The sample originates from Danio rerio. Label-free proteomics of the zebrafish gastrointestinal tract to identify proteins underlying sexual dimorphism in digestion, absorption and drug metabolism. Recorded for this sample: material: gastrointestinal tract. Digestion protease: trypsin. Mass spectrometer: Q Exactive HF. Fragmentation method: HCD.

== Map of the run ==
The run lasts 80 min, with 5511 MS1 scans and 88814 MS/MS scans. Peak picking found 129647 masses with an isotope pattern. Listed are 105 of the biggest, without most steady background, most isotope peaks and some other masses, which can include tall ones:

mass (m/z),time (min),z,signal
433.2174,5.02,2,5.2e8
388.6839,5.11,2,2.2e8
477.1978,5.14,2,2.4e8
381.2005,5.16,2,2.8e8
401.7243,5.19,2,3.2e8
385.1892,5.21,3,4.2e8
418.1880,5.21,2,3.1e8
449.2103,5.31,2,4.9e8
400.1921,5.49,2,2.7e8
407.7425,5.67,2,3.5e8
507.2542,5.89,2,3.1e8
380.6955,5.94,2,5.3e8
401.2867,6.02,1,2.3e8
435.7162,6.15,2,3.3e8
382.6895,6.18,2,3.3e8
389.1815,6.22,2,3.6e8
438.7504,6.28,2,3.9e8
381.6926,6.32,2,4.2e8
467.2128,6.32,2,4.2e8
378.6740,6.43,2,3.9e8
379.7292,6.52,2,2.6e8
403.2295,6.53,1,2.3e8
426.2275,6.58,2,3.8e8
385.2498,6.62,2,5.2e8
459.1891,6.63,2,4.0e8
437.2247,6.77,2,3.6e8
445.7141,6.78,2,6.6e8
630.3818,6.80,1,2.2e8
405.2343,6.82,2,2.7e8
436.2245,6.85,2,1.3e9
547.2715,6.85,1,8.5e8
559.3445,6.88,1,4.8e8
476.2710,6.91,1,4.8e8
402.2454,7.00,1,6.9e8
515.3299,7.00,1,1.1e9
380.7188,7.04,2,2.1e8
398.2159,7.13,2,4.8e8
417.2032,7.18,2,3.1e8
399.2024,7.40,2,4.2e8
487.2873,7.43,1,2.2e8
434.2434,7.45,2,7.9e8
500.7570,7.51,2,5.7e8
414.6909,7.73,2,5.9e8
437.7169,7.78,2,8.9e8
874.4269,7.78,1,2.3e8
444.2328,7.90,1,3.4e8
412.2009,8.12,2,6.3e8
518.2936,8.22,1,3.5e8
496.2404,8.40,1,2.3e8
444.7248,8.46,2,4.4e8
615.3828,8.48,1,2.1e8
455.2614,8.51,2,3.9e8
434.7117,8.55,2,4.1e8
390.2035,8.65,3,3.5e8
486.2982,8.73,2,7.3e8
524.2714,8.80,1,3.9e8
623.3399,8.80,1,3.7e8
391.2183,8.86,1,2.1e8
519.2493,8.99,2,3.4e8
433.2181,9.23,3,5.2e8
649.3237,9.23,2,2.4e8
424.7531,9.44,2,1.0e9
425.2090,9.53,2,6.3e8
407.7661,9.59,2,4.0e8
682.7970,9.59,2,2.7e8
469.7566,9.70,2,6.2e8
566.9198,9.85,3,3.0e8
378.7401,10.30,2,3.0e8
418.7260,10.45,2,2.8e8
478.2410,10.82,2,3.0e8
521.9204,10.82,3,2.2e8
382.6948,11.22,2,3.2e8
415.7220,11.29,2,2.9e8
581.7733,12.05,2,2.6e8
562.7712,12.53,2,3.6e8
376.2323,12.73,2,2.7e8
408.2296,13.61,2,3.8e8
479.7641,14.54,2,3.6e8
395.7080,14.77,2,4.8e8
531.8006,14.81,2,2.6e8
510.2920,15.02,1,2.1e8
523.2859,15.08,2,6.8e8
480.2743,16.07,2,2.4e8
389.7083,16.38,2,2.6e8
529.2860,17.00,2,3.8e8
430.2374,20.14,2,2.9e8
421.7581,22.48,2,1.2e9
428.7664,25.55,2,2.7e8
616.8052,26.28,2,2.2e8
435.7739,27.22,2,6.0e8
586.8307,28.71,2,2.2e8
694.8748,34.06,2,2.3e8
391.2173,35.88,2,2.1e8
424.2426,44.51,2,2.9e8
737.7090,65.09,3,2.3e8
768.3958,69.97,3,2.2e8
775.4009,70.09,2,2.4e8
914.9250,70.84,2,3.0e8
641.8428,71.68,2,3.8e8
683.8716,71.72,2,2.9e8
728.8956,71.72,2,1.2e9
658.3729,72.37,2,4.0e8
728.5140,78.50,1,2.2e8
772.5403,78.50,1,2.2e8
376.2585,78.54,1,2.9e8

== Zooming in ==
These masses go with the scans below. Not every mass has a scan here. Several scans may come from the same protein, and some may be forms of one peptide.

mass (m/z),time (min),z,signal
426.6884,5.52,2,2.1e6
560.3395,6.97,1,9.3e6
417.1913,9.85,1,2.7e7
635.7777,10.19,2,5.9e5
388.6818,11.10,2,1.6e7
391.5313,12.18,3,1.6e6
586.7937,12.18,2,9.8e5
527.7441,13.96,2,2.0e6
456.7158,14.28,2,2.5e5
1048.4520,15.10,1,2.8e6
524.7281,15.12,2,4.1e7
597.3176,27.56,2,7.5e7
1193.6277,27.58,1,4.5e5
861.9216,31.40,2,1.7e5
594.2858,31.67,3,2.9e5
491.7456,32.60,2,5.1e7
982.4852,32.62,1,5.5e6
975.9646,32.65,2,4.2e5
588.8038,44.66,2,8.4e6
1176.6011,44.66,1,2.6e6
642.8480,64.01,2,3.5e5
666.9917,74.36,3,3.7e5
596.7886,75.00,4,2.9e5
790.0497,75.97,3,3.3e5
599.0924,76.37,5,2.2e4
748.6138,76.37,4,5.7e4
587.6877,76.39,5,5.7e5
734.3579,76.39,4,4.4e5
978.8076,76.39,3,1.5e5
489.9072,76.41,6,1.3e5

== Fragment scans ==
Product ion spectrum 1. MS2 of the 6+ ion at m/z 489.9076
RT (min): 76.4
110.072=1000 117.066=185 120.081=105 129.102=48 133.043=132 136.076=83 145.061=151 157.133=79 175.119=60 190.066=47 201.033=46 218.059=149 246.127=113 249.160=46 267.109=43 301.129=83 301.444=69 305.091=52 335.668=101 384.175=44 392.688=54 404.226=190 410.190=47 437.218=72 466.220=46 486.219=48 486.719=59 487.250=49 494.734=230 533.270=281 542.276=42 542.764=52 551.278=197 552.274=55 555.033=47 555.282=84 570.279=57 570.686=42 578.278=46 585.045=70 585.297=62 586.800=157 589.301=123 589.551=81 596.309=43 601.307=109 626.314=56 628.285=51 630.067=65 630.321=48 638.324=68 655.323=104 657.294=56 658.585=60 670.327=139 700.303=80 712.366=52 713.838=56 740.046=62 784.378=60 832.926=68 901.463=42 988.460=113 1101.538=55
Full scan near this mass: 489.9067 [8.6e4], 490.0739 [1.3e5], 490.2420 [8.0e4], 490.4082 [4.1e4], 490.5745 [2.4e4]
Proposed peptide: SGC[Carbamidomethyl]LYHSTVQHELLHALGFNHEQTR [99%]
From: Metalloendopeptidase (c6ast3, A0AB32TRG5)
Assignments:
- 175.119: y1
- 404.226: y3
- 533.270: y4
- 670.327: y5
- 335.668: y5^2
- 784.378: y6
- 392.688: y6^2
- 466.220: y7^2
- 988.460: y8
- 494.734: y8^2
- 1101.538: y9
- 551.278: y9^2
- 586.800: y10^2
- 655.323: y11^2
- 437.218: y11^3
- 832.926: y14^2
- 901.463: y15^2
- 601.307: y15^3
- 145.061: b2
- 305.091: b3
- 700.303: b12^2
- 384.175: y6-NH3^2
- 486.219: y8-NH3^2
- 542.276: y9-H2O^2
- 542.764: y9-NH3^2
- 578.278: y10-NH3^2
- 117.066: a2
- 190.066: internal-GC[Carbamidomethyl]-CO
- 218.059: internal-GC[Carbamidomethyl]
- 267.109: internal-HE
- 301.129: internal-YH
- 110.072: immonium H
- 120.081: immonium F
- 133.043: immonium C(cam)
- 136.076: immonium Y
- 486.719: y8-NH3^2 isotope

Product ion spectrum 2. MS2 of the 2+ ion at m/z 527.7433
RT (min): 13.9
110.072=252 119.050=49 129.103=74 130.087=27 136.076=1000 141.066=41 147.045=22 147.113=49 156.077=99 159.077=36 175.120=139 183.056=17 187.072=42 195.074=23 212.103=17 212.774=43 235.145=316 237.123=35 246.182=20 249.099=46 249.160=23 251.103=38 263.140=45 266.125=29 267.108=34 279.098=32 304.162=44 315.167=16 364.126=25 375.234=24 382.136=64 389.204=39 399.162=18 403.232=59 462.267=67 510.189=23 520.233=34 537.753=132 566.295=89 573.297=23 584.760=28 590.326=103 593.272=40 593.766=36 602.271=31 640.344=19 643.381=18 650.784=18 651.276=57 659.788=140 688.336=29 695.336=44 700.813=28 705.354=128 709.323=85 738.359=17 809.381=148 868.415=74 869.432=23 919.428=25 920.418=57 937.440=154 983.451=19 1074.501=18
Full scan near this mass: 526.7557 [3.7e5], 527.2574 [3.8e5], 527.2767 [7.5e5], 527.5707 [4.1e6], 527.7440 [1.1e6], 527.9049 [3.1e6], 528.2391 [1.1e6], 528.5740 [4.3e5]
Proposed peptide: ADYDQSSLR [99%]
From: Cytochrome P450 2P10 isoform X2 (cyp2p10, A0AC58I294)
Assignments:
- 175.120: y1
- 375.234: y3
- 462.267: y4
- 590.326: y5
- 705.354: y6
- 868.415: y7
- 983.451: y8
- 187.072: b2
- 573.297: y5-NH3
- 688.336: y6-NH3
- 159.077: a2
- 136.076: immonium Y
Probably mixed in: YVDEHQNEYVER, 3+, precursor 527.57. Ions: b2 263.140, y2 304.162, y3 403.232, y4 566.295, y5 695.336, y6 809.381, y7 937.440, y8 1074.501

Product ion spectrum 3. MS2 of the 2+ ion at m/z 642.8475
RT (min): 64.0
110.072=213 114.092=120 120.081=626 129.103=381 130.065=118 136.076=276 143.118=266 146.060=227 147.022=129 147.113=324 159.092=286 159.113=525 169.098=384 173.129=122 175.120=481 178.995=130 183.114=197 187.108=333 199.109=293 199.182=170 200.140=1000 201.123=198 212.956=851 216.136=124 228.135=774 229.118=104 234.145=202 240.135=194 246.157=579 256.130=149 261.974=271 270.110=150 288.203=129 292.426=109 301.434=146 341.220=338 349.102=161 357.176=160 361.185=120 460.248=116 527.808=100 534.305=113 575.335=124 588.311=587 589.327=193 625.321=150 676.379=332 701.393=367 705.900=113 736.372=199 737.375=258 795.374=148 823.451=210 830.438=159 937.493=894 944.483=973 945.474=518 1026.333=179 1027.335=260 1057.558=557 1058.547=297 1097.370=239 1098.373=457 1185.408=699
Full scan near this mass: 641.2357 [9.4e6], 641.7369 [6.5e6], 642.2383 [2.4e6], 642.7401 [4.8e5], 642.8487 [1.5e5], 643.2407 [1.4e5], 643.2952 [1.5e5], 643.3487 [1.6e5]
Proposed peptide: NLINELGAVDAR [99%]
From: Something about silencing protein 10 (utp3, Q66I02)
Assignments:
- 175.120: y1
- 246.157: y2
- 361.185: y3
- 460.248: y4
- 588.311: y6
- 701.393: y7
- 830.438: y8
- 944.483: y9
- 1057.558: y10
- 228.135: b2
- 341.220: b3
- 200.140: a2
- 357.176: internal-INE

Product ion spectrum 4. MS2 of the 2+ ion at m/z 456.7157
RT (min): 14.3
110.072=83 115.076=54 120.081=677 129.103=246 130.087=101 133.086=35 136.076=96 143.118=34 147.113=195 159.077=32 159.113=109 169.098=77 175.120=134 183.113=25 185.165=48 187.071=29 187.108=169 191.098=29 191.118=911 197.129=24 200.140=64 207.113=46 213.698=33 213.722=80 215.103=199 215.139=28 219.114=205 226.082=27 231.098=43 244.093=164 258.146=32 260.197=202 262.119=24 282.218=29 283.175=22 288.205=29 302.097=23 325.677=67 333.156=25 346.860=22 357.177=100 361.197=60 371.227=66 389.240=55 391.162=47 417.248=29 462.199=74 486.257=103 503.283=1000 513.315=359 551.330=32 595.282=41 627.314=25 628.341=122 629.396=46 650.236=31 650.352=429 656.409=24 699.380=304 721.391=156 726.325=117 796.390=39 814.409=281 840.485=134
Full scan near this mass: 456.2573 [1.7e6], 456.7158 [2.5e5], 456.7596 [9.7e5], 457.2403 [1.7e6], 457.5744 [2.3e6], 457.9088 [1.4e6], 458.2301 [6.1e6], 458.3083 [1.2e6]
Proposed peptide: unassigned

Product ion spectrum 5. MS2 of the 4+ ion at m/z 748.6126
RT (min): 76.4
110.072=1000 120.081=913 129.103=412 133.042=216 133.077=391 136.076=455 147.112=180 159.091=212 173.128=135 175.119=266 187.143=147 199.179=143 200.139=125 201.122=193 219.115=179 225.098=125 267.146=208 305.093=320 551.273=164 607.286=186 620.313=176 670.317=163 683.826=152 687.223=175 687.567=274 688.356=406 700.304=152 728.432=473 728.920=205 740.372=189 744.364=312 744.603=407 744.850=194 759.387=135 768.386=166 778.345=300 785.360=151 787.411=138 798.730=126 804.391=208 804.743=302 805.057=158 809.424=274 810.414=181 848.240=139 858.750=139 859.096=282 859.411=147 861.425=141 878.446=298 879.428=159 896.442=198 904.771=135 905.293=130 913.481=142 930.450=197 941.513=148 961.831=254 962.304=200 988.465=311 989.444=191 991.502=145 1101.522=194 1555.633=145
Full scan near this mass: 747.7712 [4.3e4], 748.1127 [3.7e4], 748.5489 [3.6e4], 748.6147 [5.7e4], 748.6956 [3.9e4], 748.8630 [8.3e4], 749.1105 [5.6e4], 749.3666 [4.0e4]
Relative to scan 1, this peptide measures about 57.02 Da heavier. Shared peaks include that scan's b3, b12^2, y1, y5, y8, y9 and y9^2. Moved by the same mass, divided by the ion's charge: that scan's y11^2 to 683.826, y14^2 to 861.425, y15^3 to 620.313.
Proposed peptide: SGC[Carbamidomethyl]LYHSTVQHELLH[Carbamidomethyl]ALGFNHEQTR [85%]
From: Metalloendopeptidase (c6ast3, A0AB32TRG5)
Assignments:
- 175.119: y1
- 670.317: y5
- 988.465: y8
- 1101.522: y9
- 551.273: y9^2
- 683.826: y11^2
- 740.372: y12^2
- 861.425: y14^2
- 620.313: y15^3
- 804.391: y20^3
- 858.750: y21^3
- 896.442: y22^3
- 305.093: b3
- 700.304: b12^2
- 607.286: b15^3
- 744.364: p-NH3^4
- 110.072: immonium H
- 120.081: immonium F
- 133.042: immonium C(cam)
- 136.076: immonium Y

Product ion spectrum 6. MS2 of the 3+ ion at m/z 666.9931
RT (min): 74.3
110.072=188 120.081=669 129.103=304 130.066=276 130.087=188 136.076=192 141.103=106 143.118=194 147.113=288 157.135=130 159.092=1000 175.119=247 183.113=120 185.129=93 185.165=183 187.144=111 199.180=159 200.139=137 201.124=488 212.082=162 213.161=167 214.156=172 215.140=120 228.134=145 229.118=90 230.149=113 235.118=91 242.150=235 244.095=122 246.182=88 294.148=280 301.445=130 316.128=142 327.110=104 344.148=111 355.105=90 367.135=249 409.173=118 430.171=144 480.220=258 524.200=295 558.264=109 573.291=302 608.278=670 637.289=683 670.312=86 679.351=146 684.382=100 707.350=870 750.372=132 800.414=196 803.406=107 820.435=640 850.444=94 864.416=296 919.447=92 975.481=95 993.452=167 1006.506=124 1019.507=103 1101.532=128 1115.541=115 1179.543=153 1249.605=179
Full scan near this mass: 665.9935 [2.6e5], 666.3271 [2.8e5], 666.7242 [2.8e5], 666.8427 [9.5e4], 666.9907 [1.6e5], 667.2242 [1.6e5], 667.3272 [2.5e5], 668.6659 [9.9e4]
Proposed peptide: DNHIQVIWENILDDM[Oxidation]K [99%]
From: Metalloendopeptidase (c6ast3, A0AB32TRG5)
Assignments:
- 147.113: y1
- 294.148: y2
- 409.173: y3
- 524.200: y4
- 637.289: y5
- 750.372: y6
- 864.416: y7
- 993.452: y8
- 1179.543: y9
- 367.135: b3
- 480.220: b4
- 608.278: b5
- 707.350: b6
- 820.435: b7
- 1006.506: b8
- 1249.605: b10
- 129.103: y1-H2O
- 130.087: y1-NH3
- 230.149: y2-CH4SO
- 573.291: y5-CH4SO
- 800.414: y7-CH4SO
- 1115.541: y9-CH4SO
- 803.406: b7-NH3
- 679.351: a6
- 185.165: internal-VI-CO
- 200.139: internal-QV-CO
- 201.124: internal-LD-CO
- 213.161: internal-VI
- 214.156: internal-IQ-CO
- 228.134: internal-QV
- 229.118: internal-LD
- 242.150: internal-IQ
- 244.095: internal-EN
- 316.128: internal-WE
- 344.148: internal-LDD
- 430.171: internal-WEN
- 110.072: immonium H
- 159.092: immonium W

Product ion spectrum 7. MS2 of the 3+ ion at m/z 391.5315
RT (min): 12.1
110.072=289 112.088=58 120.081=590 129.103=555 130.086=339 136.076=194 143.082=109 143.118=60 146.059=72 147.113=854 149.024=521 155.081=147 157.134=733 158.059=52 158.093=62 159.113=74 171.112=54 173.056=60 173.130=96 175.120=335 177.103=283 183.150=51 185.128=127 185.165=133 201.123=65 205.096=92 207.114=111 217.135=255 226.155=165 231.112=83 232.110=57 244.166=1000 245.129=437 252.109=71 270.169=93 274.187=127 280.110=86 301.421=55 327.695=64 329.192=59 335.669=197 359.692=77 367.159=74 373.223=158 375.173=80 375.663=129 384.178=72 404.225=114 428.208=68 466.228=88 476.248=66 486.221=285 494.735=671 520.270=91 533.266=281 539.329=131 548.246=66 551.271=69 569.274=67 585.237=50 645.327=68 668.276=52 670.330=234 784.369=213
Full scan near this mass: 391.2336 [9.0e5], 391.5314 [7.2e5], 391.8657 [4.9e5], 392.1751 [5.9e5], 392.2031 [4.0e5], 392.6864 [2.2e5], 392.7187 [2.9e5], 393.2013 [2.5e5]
Relative to scan 1, the neutral mass is about 1761.83 Da lighter. The peaks in common include scan 1's y3, y4, y5, y5^2, y6, y7^2, y8^2 and y9^2.
Proposed peptide: ALGFNHEQTR [99%]
From: Metalloendopeptidase (c6ast3, A0AB32TRG5)
Assignments:
- 175.120: y1
- 404.225: y3
- 533.266: y4
- 670.330: y5
- 335.669: y5^2
- 784.369: y6
- 466.228: y7^2
- 494.735: y8^2
- 551.271: y9^2
- 185.128: b2
- 158.093: y1-NH3
- 384.178: y6-NH3^2
- 486.221: y8-NH3^2
- 157.134: a2
- 110.072: immonium H
- 112.088: immonium R-NH3
- 120.081: immonium F

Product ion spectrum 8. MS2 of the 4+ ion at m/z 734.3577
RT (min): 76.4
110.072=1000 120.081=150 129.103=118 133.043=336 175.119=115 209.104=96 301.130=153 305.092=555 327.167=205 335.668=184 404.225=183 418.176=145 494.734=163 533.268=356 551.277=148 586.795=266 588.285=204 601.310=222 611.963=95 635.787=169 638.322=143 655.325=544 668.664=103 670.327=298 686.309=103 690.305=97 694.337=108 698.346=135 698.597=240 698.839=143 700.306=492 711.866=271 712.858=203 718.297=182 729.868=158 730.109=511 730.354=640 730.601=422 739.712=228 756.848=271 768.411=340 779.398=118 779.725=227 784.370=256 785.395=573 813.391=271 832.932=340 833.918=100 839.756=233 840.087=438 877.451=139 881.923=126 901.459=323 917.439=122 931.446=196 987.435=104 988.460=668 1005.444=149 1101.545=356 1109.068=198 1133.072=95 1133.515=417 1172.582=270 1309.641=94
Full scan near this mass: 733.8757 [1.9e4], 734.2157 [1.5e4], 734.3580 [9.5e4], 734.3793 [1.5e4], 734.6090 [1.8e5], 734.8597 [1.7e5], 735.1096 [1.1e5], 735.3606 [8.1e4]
Same neutral mass as scan 1, at another charge and at about the same time. The peaks in common include scan 1's y8^2, y9, y9^2, y10^2, y11^2, y14^2, y15^2 and y15^3.
Proposed peptide: SGC[Carbamidomethyl]LYHSTVQHELLHALGFNHEQTR [99%]
From: Metalloendopeptidase (c6ast3, A0AB32TRG5)
Assignments:
- 175.119: y1
- 404.225: y3
- 533.268: y4
- 670.327: y5
- 335.668: y5^2
- 784.370: y6
- 931.446: y7
- 988.460: y8
- 494.734: y8^2
- 1101.545: y9
- 551.277: y9^2
- 1172.582: y10
- 586.795: y10^2
- 1309.641: y11
- 655.325: y11^2
- 711.866: y12^2
- 768.411: y13^2
- 832.932: y14^2
- 901.459: y15^2
- 601.310: y15^3
- 1109.068: y19^2
- 739.712: y19^3
- 785.395: y20^3
- 839.756: y21^3
- 877.451: y22^3
- 698.346: y23^4
- 305.092: b3
- 418.176: b4
- 718.297: b6
- 1005.444: b9
- 1133.515: b10
- 635.787: b11^2
- 700.306: b12^2
- 756.848: b13^2
- 813.391: b14^2
- 881.923: b15^2
- 588.285: b15^3
- 917.439: b16^2
- 611.963: b16^3
- 668.664: b18^3
- 987.435: b9-H2O
- 690.305: a6
- 209.104: internal-HA
- 301.130: internal-YH
- 110.072: immonium H
- 120.081: immonium F
- 133.043: immonium C(cam)
- 698.597: y23^4 isotope
- 840.087: y21^3 isotope

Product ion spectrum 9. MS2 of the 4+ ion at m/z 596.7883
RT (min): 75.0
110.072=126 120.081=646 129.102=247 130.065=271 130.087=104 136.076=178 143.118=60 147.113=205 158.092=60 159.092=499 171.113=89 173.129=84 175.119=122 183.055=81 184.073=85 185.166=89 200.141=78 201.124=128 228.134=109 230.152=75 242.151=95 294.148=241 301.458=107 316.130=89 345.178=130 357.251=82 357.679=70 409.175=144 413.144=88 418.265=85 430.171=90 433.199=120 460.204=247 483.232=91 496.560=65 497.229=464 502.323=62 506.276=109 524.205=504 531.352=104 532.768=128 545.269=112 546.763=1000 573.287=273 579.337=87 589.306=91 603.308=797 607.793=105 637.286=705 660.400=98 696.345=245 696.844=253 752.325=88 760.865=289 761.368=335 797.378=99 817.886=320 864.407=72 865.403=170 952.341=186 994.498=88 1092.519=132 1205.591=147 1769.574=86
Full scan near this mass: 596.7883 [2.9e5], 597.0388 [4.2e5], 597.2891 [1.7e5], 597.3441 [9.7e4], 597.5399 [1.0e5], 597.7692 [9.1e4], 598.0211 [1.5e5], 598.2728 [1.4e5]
Relative to scan 6, the neutral mass is about 385.17 Da heavier. The peaks in common include that scan's y1, y2, y3, y4, y5 and y7. Shifted by that mass: that scan's b6 to 1092.519 (b9 here).
Proposed peptide: NDRDNHIQVIWENILDDM[Oxidation]K [99%]
From: Metalloendopeptidase (c6ast3, A0AB32TRG5)
Assignments:
- 147.113: y1
- 294.148: y2
- 409.175: y3
- 524.205: y4
- 637.286: y5
- 864.407: y7
- 433.199: b7^2
- 497.229: b8^2
- 1092.519: b9
- 546.763: b9^2
- 603.308: b10^2
- 696.345: b11^2
- 760.865: b12^2
- 817.886: b13^2
- 129.102: y1-H2O
- 130.087: y1-NH3
- 230.152: y2-CH4SO
- 345.178: y3-CH4SO
- 460.204: y4-CH4SO
- 573.287: y5-CH4SO
- 200.141: internal-QV-CO
- 228.134: internal-QV
- 242.151: internal-IQ
- 316.130: internal-WE
- 430.171: internal-WEN
- 110.072: immonium H
- 159.092: immonium W
- 696.844: b11^2 isotope
- 761.368: b12^2 isotope

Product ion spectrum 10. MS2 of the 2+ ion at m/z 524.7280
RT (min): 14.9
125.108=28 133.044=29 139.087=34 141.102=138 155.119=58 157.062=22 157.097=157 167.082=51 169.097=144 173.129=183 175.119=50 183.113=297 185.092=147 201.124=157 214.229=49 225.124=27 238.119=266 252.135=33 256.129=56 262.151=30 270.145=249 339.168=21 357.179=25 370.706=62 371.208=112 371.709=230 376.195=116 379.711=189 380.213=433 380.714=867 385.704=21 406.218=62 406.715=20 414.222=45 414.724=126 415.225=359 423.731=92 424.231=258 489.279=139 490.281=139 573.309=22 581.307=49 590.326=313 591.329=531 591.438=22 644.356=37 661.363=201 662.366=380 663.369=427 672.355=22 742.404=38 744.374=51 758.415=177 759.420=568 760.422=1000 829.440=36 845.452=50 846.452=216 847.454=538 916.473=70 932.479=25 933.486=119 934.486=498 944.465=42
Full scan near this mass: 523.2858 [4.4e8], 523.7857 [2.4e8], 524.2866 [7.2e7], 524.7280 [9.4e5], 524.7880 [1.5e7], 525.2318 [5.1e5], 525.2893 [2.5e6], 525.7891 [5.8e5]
Proposed peptide: SGC[Carbamidomethyl]YSYVGR [90%]
From: Metalloendopeptidase (c6ast3, A0AB32TRG5)
Assignments:
- 175.119: y1
- 581.307: y5
- 744.374: y6
- 133.044: immonium C(cam)
Probably mixed in: LSSPATLNSR, 2+, precursor 523.29. Ions: b2 201.124, y2 262.151, y3 376.195, y4 489.279, y5 590.326, y6 661.363, y7 758.415, y8 845.452, y9 932.479

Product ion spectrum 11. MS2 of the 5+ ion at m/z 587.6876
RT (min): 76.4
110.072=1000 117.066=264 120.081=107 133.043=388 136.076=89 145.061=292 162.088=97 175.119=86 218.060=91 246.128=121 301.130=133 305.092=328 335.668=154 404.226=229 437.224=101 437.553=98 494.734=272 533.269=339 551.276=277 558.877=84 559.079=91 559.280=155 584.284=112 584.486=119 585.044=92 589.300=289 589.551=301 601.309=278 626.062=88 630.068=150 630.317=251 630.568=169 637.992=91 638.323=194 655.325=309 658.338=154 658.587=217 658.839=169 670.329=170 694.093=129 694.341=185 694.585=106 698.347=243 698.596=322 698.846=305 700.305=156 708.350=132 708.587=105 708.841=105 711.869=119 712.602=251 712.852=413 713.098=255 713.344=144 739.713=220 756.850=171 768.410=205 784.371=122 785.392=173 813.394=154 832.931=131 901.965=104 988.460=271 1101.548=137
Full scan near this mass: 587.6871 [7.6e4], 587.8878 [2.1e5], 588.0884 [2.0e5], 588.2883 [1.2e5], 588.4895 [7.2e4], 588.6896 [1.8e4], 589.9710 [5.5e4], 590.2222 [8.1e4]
The same neutral mass as scan 8, at another charge and at about the same time. Recurring here: scan 8's y9^2, y11^2, y12^2, y13^2, y14^2, y15^3, y19^3 and y20^3.
Proposed peptide: SGC[Carbamidomethyl]LYHSTVQHELLHALGFNHEQTR [99%]
From: Metalloendopeptidase (c6ast3, A0AB32TRG5)
Assignments:
- 175.119: y1
- 404.226: y3
- 533.269: y4
- 670.329: y5
- 335.668: y5^2
- 784.371: y6
- 988.460: y8
- 494.734: y8^2
- 1101.548: y9
- 551.276: y9^2
- 655.325: y11^2
- 437.224: y11^3
- 711.869: y12^2
- 768.410: y13^2
- 832.931: y14^2
- 601.309: y15^3
- 739.713: y19^3
- 785.392: y20^3
- 558.877: y23^5
- 145.061: b2
- 305.092: b3
- 700.305: b12^2
- 756.850: b13^2
- 813.394: b14^2
- 117.066: a2
- 584.284: p-NH3^5
- 218.060: internal-GC[Carbamidomethyl]
- 301.130: internal-YH
- 110.072: immonium H
- 120.081: immonium F
- 133.043: immonium C(cam)
- 136.076: immonium Y
- 559.079: y23^5 isotope
- 559.280: y23^5 2nd isotope
- 584.486: p-NH3^5 isotope

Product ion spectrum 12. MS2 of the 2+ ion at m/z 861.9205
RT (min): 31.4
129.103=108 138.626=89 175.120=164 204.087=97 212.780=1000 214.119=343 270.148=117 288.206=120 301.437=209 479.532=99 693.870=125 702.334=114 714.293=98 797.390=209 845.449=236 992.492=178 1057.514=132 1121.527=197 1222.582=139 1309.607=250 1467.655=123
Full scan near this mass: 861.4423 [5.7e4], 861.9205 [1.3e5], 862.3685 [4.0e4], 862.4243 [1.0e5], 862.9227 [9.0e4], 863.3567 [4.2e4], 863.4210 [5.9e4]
Proposed peptide: AALGTSTEM[Oxidation]SQNDIIR [99%]
From: Metalloendopeptidase (c6ast3, A0AB32TRG5)
Assignments:
- 175.120: y1
- 288.206: y2
- 845.449: y7
- 992.492: y8
- 1121.527: y9
- 1222.582: y10
- 1309.607: y11
- 1467.655: y13

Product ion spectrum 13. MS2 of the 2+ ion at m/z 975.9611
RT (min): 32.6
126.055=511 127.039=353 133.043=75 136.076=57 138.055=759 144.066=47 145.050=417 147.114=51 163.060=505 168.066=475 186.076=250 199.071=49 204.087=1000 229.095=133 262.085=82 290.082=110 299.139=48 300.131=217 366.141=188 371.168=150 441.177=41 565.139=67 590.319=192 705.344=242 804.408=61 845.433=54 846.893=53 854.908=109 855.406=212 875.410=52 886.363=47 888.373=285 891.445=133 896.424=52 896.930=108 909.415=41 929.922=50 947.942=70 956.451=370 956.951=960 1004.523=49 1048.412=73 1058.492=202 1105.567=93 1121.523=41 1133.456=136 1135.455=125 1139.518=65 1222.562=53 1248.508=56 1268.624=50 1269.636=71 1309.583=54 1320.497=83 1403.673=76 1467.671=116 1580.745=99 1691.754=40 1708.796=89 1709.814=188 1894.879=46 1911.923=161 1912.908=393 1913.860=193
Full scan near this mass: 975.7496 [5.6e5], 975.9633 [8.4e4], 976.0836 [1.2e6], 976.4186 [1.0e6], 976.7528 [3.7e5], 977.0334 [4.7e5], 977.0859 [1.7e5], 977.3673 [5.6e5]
Against scan 12, this peptide measures about 228.08 Da heavier. Shared peaks include that scan's y7, y9, y10, y11 and y13.
Proposed peptide: NNAALGTSTEM[Oxidation]SQNDIIR [65%]
From: Metalloendopeptidase (c6ast3, A0AB32TRG5), if the peptide is right
Assignments:
- 845.433: y7
- 1121.523: y9
- 1222.562: y10
- 1309.583: y11
- 1467.671: y13
- 1580.745: y14
- 229.095: b2
- 300.131: b3
- 371.168: b4
- 1403.673: y13-CH4SO

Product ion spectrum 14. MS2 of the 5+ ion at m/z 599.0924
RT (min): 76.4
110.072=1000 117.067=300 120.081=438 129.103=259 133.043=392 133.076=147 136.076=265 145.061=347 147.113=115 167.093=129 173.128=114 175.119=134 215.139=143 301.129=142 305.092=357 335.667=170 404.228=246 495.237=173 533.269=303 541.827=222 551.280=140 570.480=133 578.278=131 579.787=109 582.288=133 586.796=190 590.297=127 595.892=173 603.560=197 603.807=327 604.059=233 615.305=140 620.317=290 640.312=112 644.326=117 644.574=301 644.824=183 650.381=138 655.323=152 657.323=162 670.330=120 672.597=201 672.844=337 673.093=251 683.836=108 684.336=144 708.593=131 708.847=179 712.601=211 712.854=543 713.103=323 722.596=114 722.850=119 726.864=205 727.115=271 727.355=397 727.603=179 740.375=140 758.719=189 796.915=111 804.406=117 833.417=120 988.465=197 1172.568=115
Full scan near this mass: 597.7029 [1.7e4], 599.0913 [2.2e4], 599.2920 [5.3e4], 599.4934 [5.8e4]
The same neutral mass as scan 5, at another charge and at about the same time. Shared peaks include scan 5's y1, y5, y8, y9^2, y11^2, y12^2, y15^3 and y20^3.
Proposed peptide: SGC[Carbamidomethyl]LYHSTVQHELLH[Carbamidomethyl]ALGFNHEQTR [70%]
From: Metalloendopeptidase (c6ast3, A0AB32TRG5), if the peptide is right
Assignments:
- 175.119: y1
- 404.228: y3
- 533.269: y4
- 670.330: y5
- 335.667: y5^2
- 988.465: y8
- 551.280: y9^2
- 1172.568: y10
- 586.796: y10^2
- 683.836: y11^2
- 740.375: y12^2
- 796.915: y13^2
- 620.317: y15^3
- 758.719: y19^3
- 804.406: y20^3
- 145.061: b2
- 305.092: b3
- 578.278: y10-NH3^2
- 117.067: a2
- 110.072: immonium H
- 120.081: immonium F
- 133.043: immonium C(cam)
- 136.076: immonium Y
- 684.336: y11^2 isotope

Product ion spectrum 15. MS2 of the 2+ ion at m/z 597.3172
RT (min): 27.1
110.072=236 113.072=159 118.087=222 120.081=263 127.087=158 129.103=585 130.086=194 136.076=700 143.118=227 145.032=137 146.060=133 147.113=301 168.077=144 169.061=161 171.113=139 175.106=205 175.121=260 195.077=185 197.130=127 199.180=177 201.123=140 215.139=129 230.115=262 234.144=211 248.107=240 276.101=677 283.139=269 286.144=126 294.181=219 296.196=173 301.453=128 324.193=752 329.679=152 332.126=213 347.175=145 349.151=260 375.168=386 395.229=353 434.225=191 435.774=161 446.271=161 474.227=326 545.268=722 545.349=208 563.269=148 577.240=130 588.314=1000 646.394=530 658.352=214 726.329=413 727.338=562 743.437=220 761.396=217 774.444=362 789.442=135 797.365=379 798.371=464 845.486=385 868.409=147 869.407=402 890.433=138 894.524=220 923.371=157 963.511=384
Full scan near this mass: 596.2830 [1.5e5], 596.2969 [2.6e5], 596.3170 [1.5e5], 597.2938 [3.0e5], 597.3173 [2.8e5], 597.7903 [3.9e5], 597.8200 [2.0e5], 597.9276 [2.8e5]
Proposed peptide: QGYAQTVSLAR [99%]
From: Metalloendopeptidase (c6ast3, A0AB32TRG5)
Assignments:
- 175.121: y1
- 446.271: y4
- 545.349: y5
- 646.394: y6
- 774.444: y7
- 845.486: y8
- 349.151: b3
- 168.077: b2-H2O
- 169.061: b2-NH3
- 332.126: b3-NH3
- 588.314: p-H2O^2
- 136.076: immonium Y

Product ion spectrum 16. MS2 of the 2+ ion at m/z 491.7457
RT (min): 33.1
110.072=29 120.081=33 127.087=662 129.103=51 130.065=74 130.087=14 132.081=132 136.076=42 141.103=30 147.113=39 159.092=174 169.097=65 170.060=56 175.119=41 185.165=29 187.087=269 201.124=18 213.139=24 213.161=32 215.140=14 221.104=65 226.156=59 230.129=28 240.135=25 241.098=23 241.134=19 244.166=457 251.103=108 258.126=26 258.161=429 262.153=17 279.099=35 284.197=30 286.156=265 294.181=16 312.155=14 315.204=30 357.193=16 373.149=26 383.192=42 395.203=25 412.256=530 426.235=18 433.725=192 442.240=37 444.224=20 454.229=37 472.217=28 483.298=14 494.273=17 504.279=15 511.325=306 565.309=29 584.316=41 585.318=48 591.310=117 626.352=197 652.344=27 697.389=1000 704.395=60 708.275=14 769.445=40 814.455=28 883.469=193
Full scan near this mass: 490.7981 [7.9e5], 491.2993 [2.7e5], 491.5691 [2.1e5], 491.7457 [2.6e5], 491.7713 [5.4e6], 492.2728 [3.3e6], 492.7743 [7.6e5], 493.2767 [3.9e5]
Proposed peptide: DYISIESR [90%]
From: Metalloendopeptidase (c6ast3, A0AB32TRG5)
Assignments:
- 175.119: y1
- 262.153: y2
- 504.279: y4
- 591.310: y5
- 704.395: y6
- 279.099: b2
- 251.103: a2
- 136.076: immonium Y

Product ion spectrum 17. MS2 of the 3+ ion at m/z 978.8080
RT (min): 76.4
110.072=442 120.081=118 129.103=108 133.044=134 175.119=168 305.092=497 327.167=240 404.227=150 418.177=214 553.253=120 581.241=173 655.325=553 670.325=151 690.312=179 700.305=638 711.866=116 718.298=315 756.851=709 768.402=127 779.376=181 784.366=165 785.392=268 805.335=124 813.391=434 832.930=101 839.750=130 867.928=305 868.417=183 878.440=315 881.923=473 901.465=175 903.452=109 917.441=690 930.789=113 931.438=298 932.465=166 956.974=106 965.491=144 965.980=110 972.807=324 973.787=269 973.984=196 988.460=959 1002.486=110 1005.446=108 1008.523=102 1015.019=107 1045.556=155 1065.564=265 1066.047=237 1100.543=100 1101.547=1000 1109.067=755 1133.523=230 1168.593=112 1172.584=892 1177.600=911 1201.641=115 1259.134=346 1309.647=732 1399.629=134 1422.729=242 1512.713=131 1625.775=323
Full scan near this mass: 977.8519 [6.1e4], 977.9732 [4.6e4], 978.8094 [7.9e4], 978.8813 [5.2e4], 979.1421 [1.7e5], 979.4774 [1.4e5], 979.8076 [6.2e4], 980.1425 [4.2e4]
Same neutral mass as scan 1, at another charge and at about the same time. The peaks in common include that scan's y3, y5, y6, y8, y9, y11^2, y14^2 and y15^2.
Proposed peptide: SGC[Carbamidomethyl]LYHSTVQHELLHALGFNHEQTR [99%]
From: Metalloendopeptidase (c6ast3, A0AB32TRG5)
Assignments:
- 175.119: y1
- 404.227: y3
- 670.325: y5
- 784.366: y6
- 931.438: y7
- 988.460: y8
- 1101.547: y9
- 1172.584: y10
- 1309.647: y11
- 655.325: y11^2
- 1422.729: y12
- 711.866: y12^2
- 768.402: y13^2
- 832.930: y14^2
- 901.465: y15^2
- 965.491: y16^2
- 1015.019: y17^2
- 1065.564: y18^2
- 1109.067: y19^2
- 1177.600: y20^2
- 1259.134: y21^2
- 930.789: y23^3
- 305.092: b3
- 418.177: b4
- 581.241: b5
- 718.298: b6
- 805.335: b7
- 1005.446: b9
- 1133.523: b10
- 1399.629: b12
- 700.305: b12^2
- 1512.713: b13
- 756.851: b13^2
- 1625.775: b14
- 813.391: b14^2
- 881.923: b15^2
- 917.441: b16^2
- 973.984: b17^2
- 1002.486: b18^2
- 956.974: y16-NH3^2
- 1100.543: y19-NH3^2
- 1168.593: y20-H2O^2
- 972.807: p-H2O^3
- 110.072: immonium H
- 120.081: immonium F
- 133.044: immonium C(cam)

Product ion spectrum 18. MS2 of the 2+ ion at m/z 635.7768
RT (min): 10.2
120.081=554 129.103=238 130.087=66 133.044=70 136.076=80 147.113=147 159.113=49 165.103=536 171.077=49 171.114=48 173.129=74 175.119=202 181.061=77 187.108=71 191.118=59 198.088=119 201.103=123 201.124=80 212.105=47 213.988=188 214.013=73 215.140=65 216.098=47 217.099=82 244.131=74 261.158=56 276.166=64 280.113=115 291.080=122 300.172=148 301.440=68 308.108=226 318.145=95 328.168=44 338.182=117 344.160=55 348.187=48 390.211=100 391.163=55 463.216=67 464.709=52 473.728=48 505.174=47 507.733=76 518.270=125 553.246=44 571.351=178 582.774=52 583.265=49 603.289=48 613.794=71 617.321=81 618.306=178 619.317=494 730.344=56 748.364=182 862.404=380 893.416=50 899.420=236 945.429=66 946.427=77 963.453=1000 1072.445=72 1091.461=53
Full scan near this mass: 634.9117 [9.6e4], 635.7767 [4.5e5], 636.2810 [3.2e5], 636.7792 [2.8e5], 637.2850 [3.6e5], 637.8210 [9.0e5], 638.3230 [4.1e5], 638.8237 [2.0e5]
Proposed peptide: FC[Carbamidomethyl]TNETQNTR [99%]
From: Phospholysine phosphohistidine inorganic pyrophosphate phosphatase (lhpp, A5PLK2)
Assignments:
- 175.119: y1
- 276.166: y2
- 390.211: y3
- 518.270: y4
- 619.317: y5
- 748.364: y6
- 862.404: y7
- 963.453: y8
- 308.108: b2
- 730.344: y6-H2O
- 946.427: y8-NH3
- 280.113: a2
- 198.088: internal-TN-H2O
- 216.098: internal-TN
- 344.160: internal-TQN
- 505.174: internal-C[Carbamidomethyl]TNE
- 120.081: immonium F
- 133.044: immonium C(cam)

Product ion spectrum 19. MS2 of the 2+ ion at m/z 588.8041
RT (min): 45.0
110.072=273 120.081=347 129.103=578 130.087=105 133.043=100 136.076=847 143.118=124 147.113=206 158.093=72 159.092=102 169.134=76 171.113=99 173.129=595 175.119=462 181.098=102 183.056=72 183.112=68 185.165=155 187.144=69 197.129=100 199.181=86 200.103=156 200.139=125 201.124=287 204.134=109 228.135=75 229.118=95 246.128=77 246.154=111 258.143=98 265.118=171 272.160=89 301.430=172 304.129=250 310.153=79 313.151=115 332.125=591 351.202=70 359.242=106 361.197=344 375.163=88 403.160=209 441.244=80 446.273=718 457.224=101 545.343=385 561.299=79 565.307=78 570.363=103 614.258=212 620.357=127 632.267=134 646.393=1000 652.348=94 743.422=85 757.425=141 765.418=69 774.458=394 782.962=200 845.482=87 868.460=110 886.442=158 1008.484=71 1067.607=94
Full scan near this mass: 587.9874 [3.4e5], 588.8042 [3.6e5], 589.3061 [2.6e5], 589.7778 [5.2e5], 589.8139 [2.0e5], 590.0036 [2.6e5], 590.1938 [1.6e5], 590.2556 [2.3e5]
Against scan 15, the neutral mass is about 17.03 Da lighter. The peaks in common include scan 15's y1, y4, y5, y6, y7 and y8. Moved by the same mass: that scan's b3 to 332.125.
Proposed peptide: [Gln->pyro-Glu]-QGYAQTVSLAR [99%]
From: Metalloendopeptidase (c6ast3, A0AB32TRG5)
Assignments:
- 175.119: y1
- 246.154: y2
- 359.242: y3
- 446.273: y4
- 545.343: y5
- 646.393: y6
- 774.458: y7
- 845.482: y8
- 332.125: b3
- 403.160: b4
- 632.267: b6
- 158.093: y1-NH3
- 757.425: y7-NH3
- 614.258: b6-H2O
- 304.129: a3
- 173.129: internal-TV-CO
- 183.112: internal-TV-H2O
- 200.103: internal-AQ
- 201.124: internal-TV
- 272.160: internal-SLA
- 136.076: immonium Y

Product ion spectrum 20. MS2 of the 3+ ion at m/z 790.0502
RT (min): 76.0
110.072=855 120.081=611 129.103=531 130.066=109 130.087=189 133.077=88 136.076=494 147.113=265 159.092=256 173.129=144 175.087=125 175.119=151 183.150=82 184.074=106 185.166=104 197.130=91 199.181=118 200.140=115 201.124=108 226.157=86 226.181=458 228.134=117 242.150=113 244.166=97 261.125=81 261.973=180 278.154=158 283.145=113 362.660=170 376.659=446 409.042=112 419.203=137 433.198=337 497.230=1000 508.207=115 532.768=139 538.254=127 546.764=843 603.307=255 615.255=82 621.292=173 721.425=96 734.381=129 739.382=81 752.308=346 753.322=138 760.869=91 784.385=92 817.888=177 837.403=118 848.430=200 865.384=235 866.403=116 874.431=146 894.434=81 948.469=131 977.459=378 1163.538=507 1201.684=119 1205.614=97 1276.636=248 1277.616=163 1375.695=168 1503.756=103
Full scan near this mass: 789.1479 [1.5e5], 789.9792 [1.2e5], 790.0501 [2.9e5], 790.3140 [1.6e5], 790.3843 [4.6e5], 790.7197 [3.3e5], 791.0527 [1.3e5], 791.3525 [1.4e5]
Compared with scan 9, this peptide measures about 16.00 Da lighter. Shared peaks include scan 9's b7^2, b8^2, b9^2, b10^2, b12^2, b13^2 and y1. Moved by the same mass: scan 9's y2 to 278.154, y4 to 508.207, y5 to 621.292.
Proposed peptide: NDRDNHIQVIWENILDDMK [99%]
From: Metalloendopeptidase (c6ast3, A0AB32TRG5)
Assignments:
- 147.113: y1
- 278.154: y2
- 508.207: y4
- 621.292: y5
- 734.381: y6
- 977.459: y8
- 1163.538: y9
- 1276.636: y10
- 1375.695: y11
- 1503.756: y12
- 615.255: b5
- 752.308: b6
- 376.659: b6^2
- 865.384: b7
- 433.198: b7^2
- 497.230: b8^2
- 546.764: b9^2
- 1205.614: b10
- 603.307: b10^2
- 760.869: b12^2
- 817.888: b13^2
- 874.431: b14^2
- 129.103: y1-H2O
- 130.087: y1-NH3
- 261.125: y2-NH3
- 538.254: b9-NH3^2
- 837.403: a7
- 200.140: internal-QV-CO
- 228.134: internal-QV
- 242.150: internal-IQ
- 110.072: immonium H
- 159.092: immonium W

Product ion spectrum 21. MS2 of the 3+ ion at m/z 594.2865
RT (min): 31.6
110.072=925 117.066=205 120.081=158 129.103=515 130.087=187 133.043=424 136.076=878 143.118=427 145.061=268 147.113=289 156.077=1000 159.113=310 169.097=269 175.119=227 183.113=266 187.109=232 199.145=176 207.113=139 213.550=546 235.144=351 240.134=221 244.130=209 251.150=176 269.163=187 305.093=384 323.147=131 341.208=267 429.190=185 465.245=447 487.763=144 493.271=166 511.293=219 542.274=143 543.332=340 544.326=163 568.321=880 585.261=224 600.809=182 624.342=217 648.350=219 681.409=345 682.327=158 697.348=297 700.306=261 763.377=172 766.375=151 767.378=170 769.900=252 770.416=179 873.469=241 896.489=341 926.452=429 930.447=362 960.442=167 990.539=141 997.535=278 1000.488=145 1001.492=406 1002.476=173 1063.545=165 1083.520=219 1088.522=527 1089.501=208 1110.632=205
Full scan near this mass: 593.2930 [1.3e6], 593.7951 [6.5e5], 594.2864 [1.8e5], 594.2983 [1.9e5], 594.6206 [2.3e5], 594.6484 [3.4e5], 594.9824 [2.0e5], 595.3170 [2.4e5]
Relative to scan 11, this peptide measures about 1153.56 Da lighter. Shared peaks include that scan's b2, b3 and b12^2.
Proposed peptide: SGC[Carbamidomethyl]LYHSTVQHELLH [99%]
From: Metalloendopeptidase (c6ast3, A0AB32TRG5)
Assignments:
- 156.077: y1
- 269.163: y2
- 511.293: y4
- 648.350: y5
- 1063.545: y9
- 600.809: y10^2
- 145.061: b2
- 305.093: b3
- 700.306: b12^2
- 251.150: y2-H2O
- 493.271: y4-H2O
- 117.066: a2
- 110.072: immonium H
- 133.043: immonium C(cam)
- 136.076: immonium Y

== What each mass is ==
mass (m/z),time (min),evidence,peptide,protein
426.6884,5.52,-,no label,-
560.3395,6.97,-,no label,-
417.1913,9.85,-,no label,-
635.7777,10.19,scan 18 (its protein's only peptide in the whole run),FC[Carbamidomethyl]TNETQNTR,lhpp (rests on one peptide)
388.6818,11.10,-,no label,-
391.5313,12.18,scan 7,ALGFNHEQTR,c6ast3
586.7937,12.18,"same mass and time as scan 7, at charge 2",ALGFNHEQTR,c6ast3
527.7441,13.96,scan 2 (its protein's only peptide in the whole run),ADYDQSSLR,cyp2p10 (rests on one peptide)
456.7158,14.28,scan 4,no label,-
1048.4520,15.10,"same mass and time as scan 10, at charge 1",SGC[Carbamidomethyl]YSYVGR,c6ast3
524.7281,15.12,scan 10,SGC[Carbamidomethyl]YSYVGR,c6ast3
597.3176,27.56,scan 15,QGYAQTVSLAR,c6ast3
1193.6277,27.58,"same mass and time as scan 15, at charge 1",QGYAQTVSLAR,c6ast3
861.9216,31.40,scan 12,AALGTSTEM[Oxidation]SQNDIIR,c6ast3
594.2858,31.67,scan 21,SGC[Carbamidomethyl]LYHSTVQHELLH,c6ast3
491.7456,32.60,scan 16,DYISIESR,c6ast3
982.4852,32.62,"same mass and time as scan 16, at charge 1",DYISIESR,c6ast3
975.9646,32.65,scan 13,NNAALGTSTEM[Oxidation]SQNDIIR (uncertain),"c6ast3, if the peptide is right"
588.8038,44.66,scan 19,[Gln->pyro-Glu]-QGYAQTVSLAR,c6ast3
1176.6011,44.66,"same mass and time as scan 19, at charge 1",[Gln->pyro-Glu]-QGYAQTVSLAR,c6ast3
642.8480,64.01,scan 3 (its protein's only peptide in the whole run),NLINELGAVDAR,utp3 (rests on one peptide)
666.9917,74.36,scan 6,DNHIQVIWENILDDM[Oxidation]K,c6ast3
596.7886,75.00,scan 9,NDRDNHIQVIWENILDDM[Oxidation]K,c6ast3
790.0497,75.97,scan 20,NDRDNHIQVIWENILDDMK,c6ast3
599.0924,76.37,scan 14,SGC[Carbamidomethyl]LYHSTVQHELLH[Carbamidomethyl]ALGFNHEQTR (uncertain),"c6ast3, if the peptide is right"
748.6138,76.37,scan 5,SGC[Carbamidomethyl]LYHSTVQHELLH[Carbamidomethyl]ALGFNHEQTR,c6ast3
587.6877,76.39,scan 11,SGC[Carbamidomethyl]LYHSTVQHELLHALGFNHEQTR,c6ast3
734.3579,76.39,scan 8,SGC[Carbamidomethyl]LYHSTVQHELLHALGFNHEQTR,c6ast3
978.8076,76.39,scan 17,SGC[Carbamidomethyl]LYHSTVQHELLHALGFNHEQTR,c6ast3
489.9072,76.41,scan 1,SGC[Carbamidomethyl]LYHSTVQHELLHALGFNHEQTR,c6ast3

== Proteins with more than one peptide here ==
- Scans 1, 5, 6, 7, 8, 9, 10, 11, 12, 15, 16, 17, 19, 20 and 21: 9 peptides of Metalloendopeptidase (c6ast3, A0AB32TRG5). These scans cover residues 118-189 and 233-248 of its 257 residues. Scans 13 and 14 may belong here too.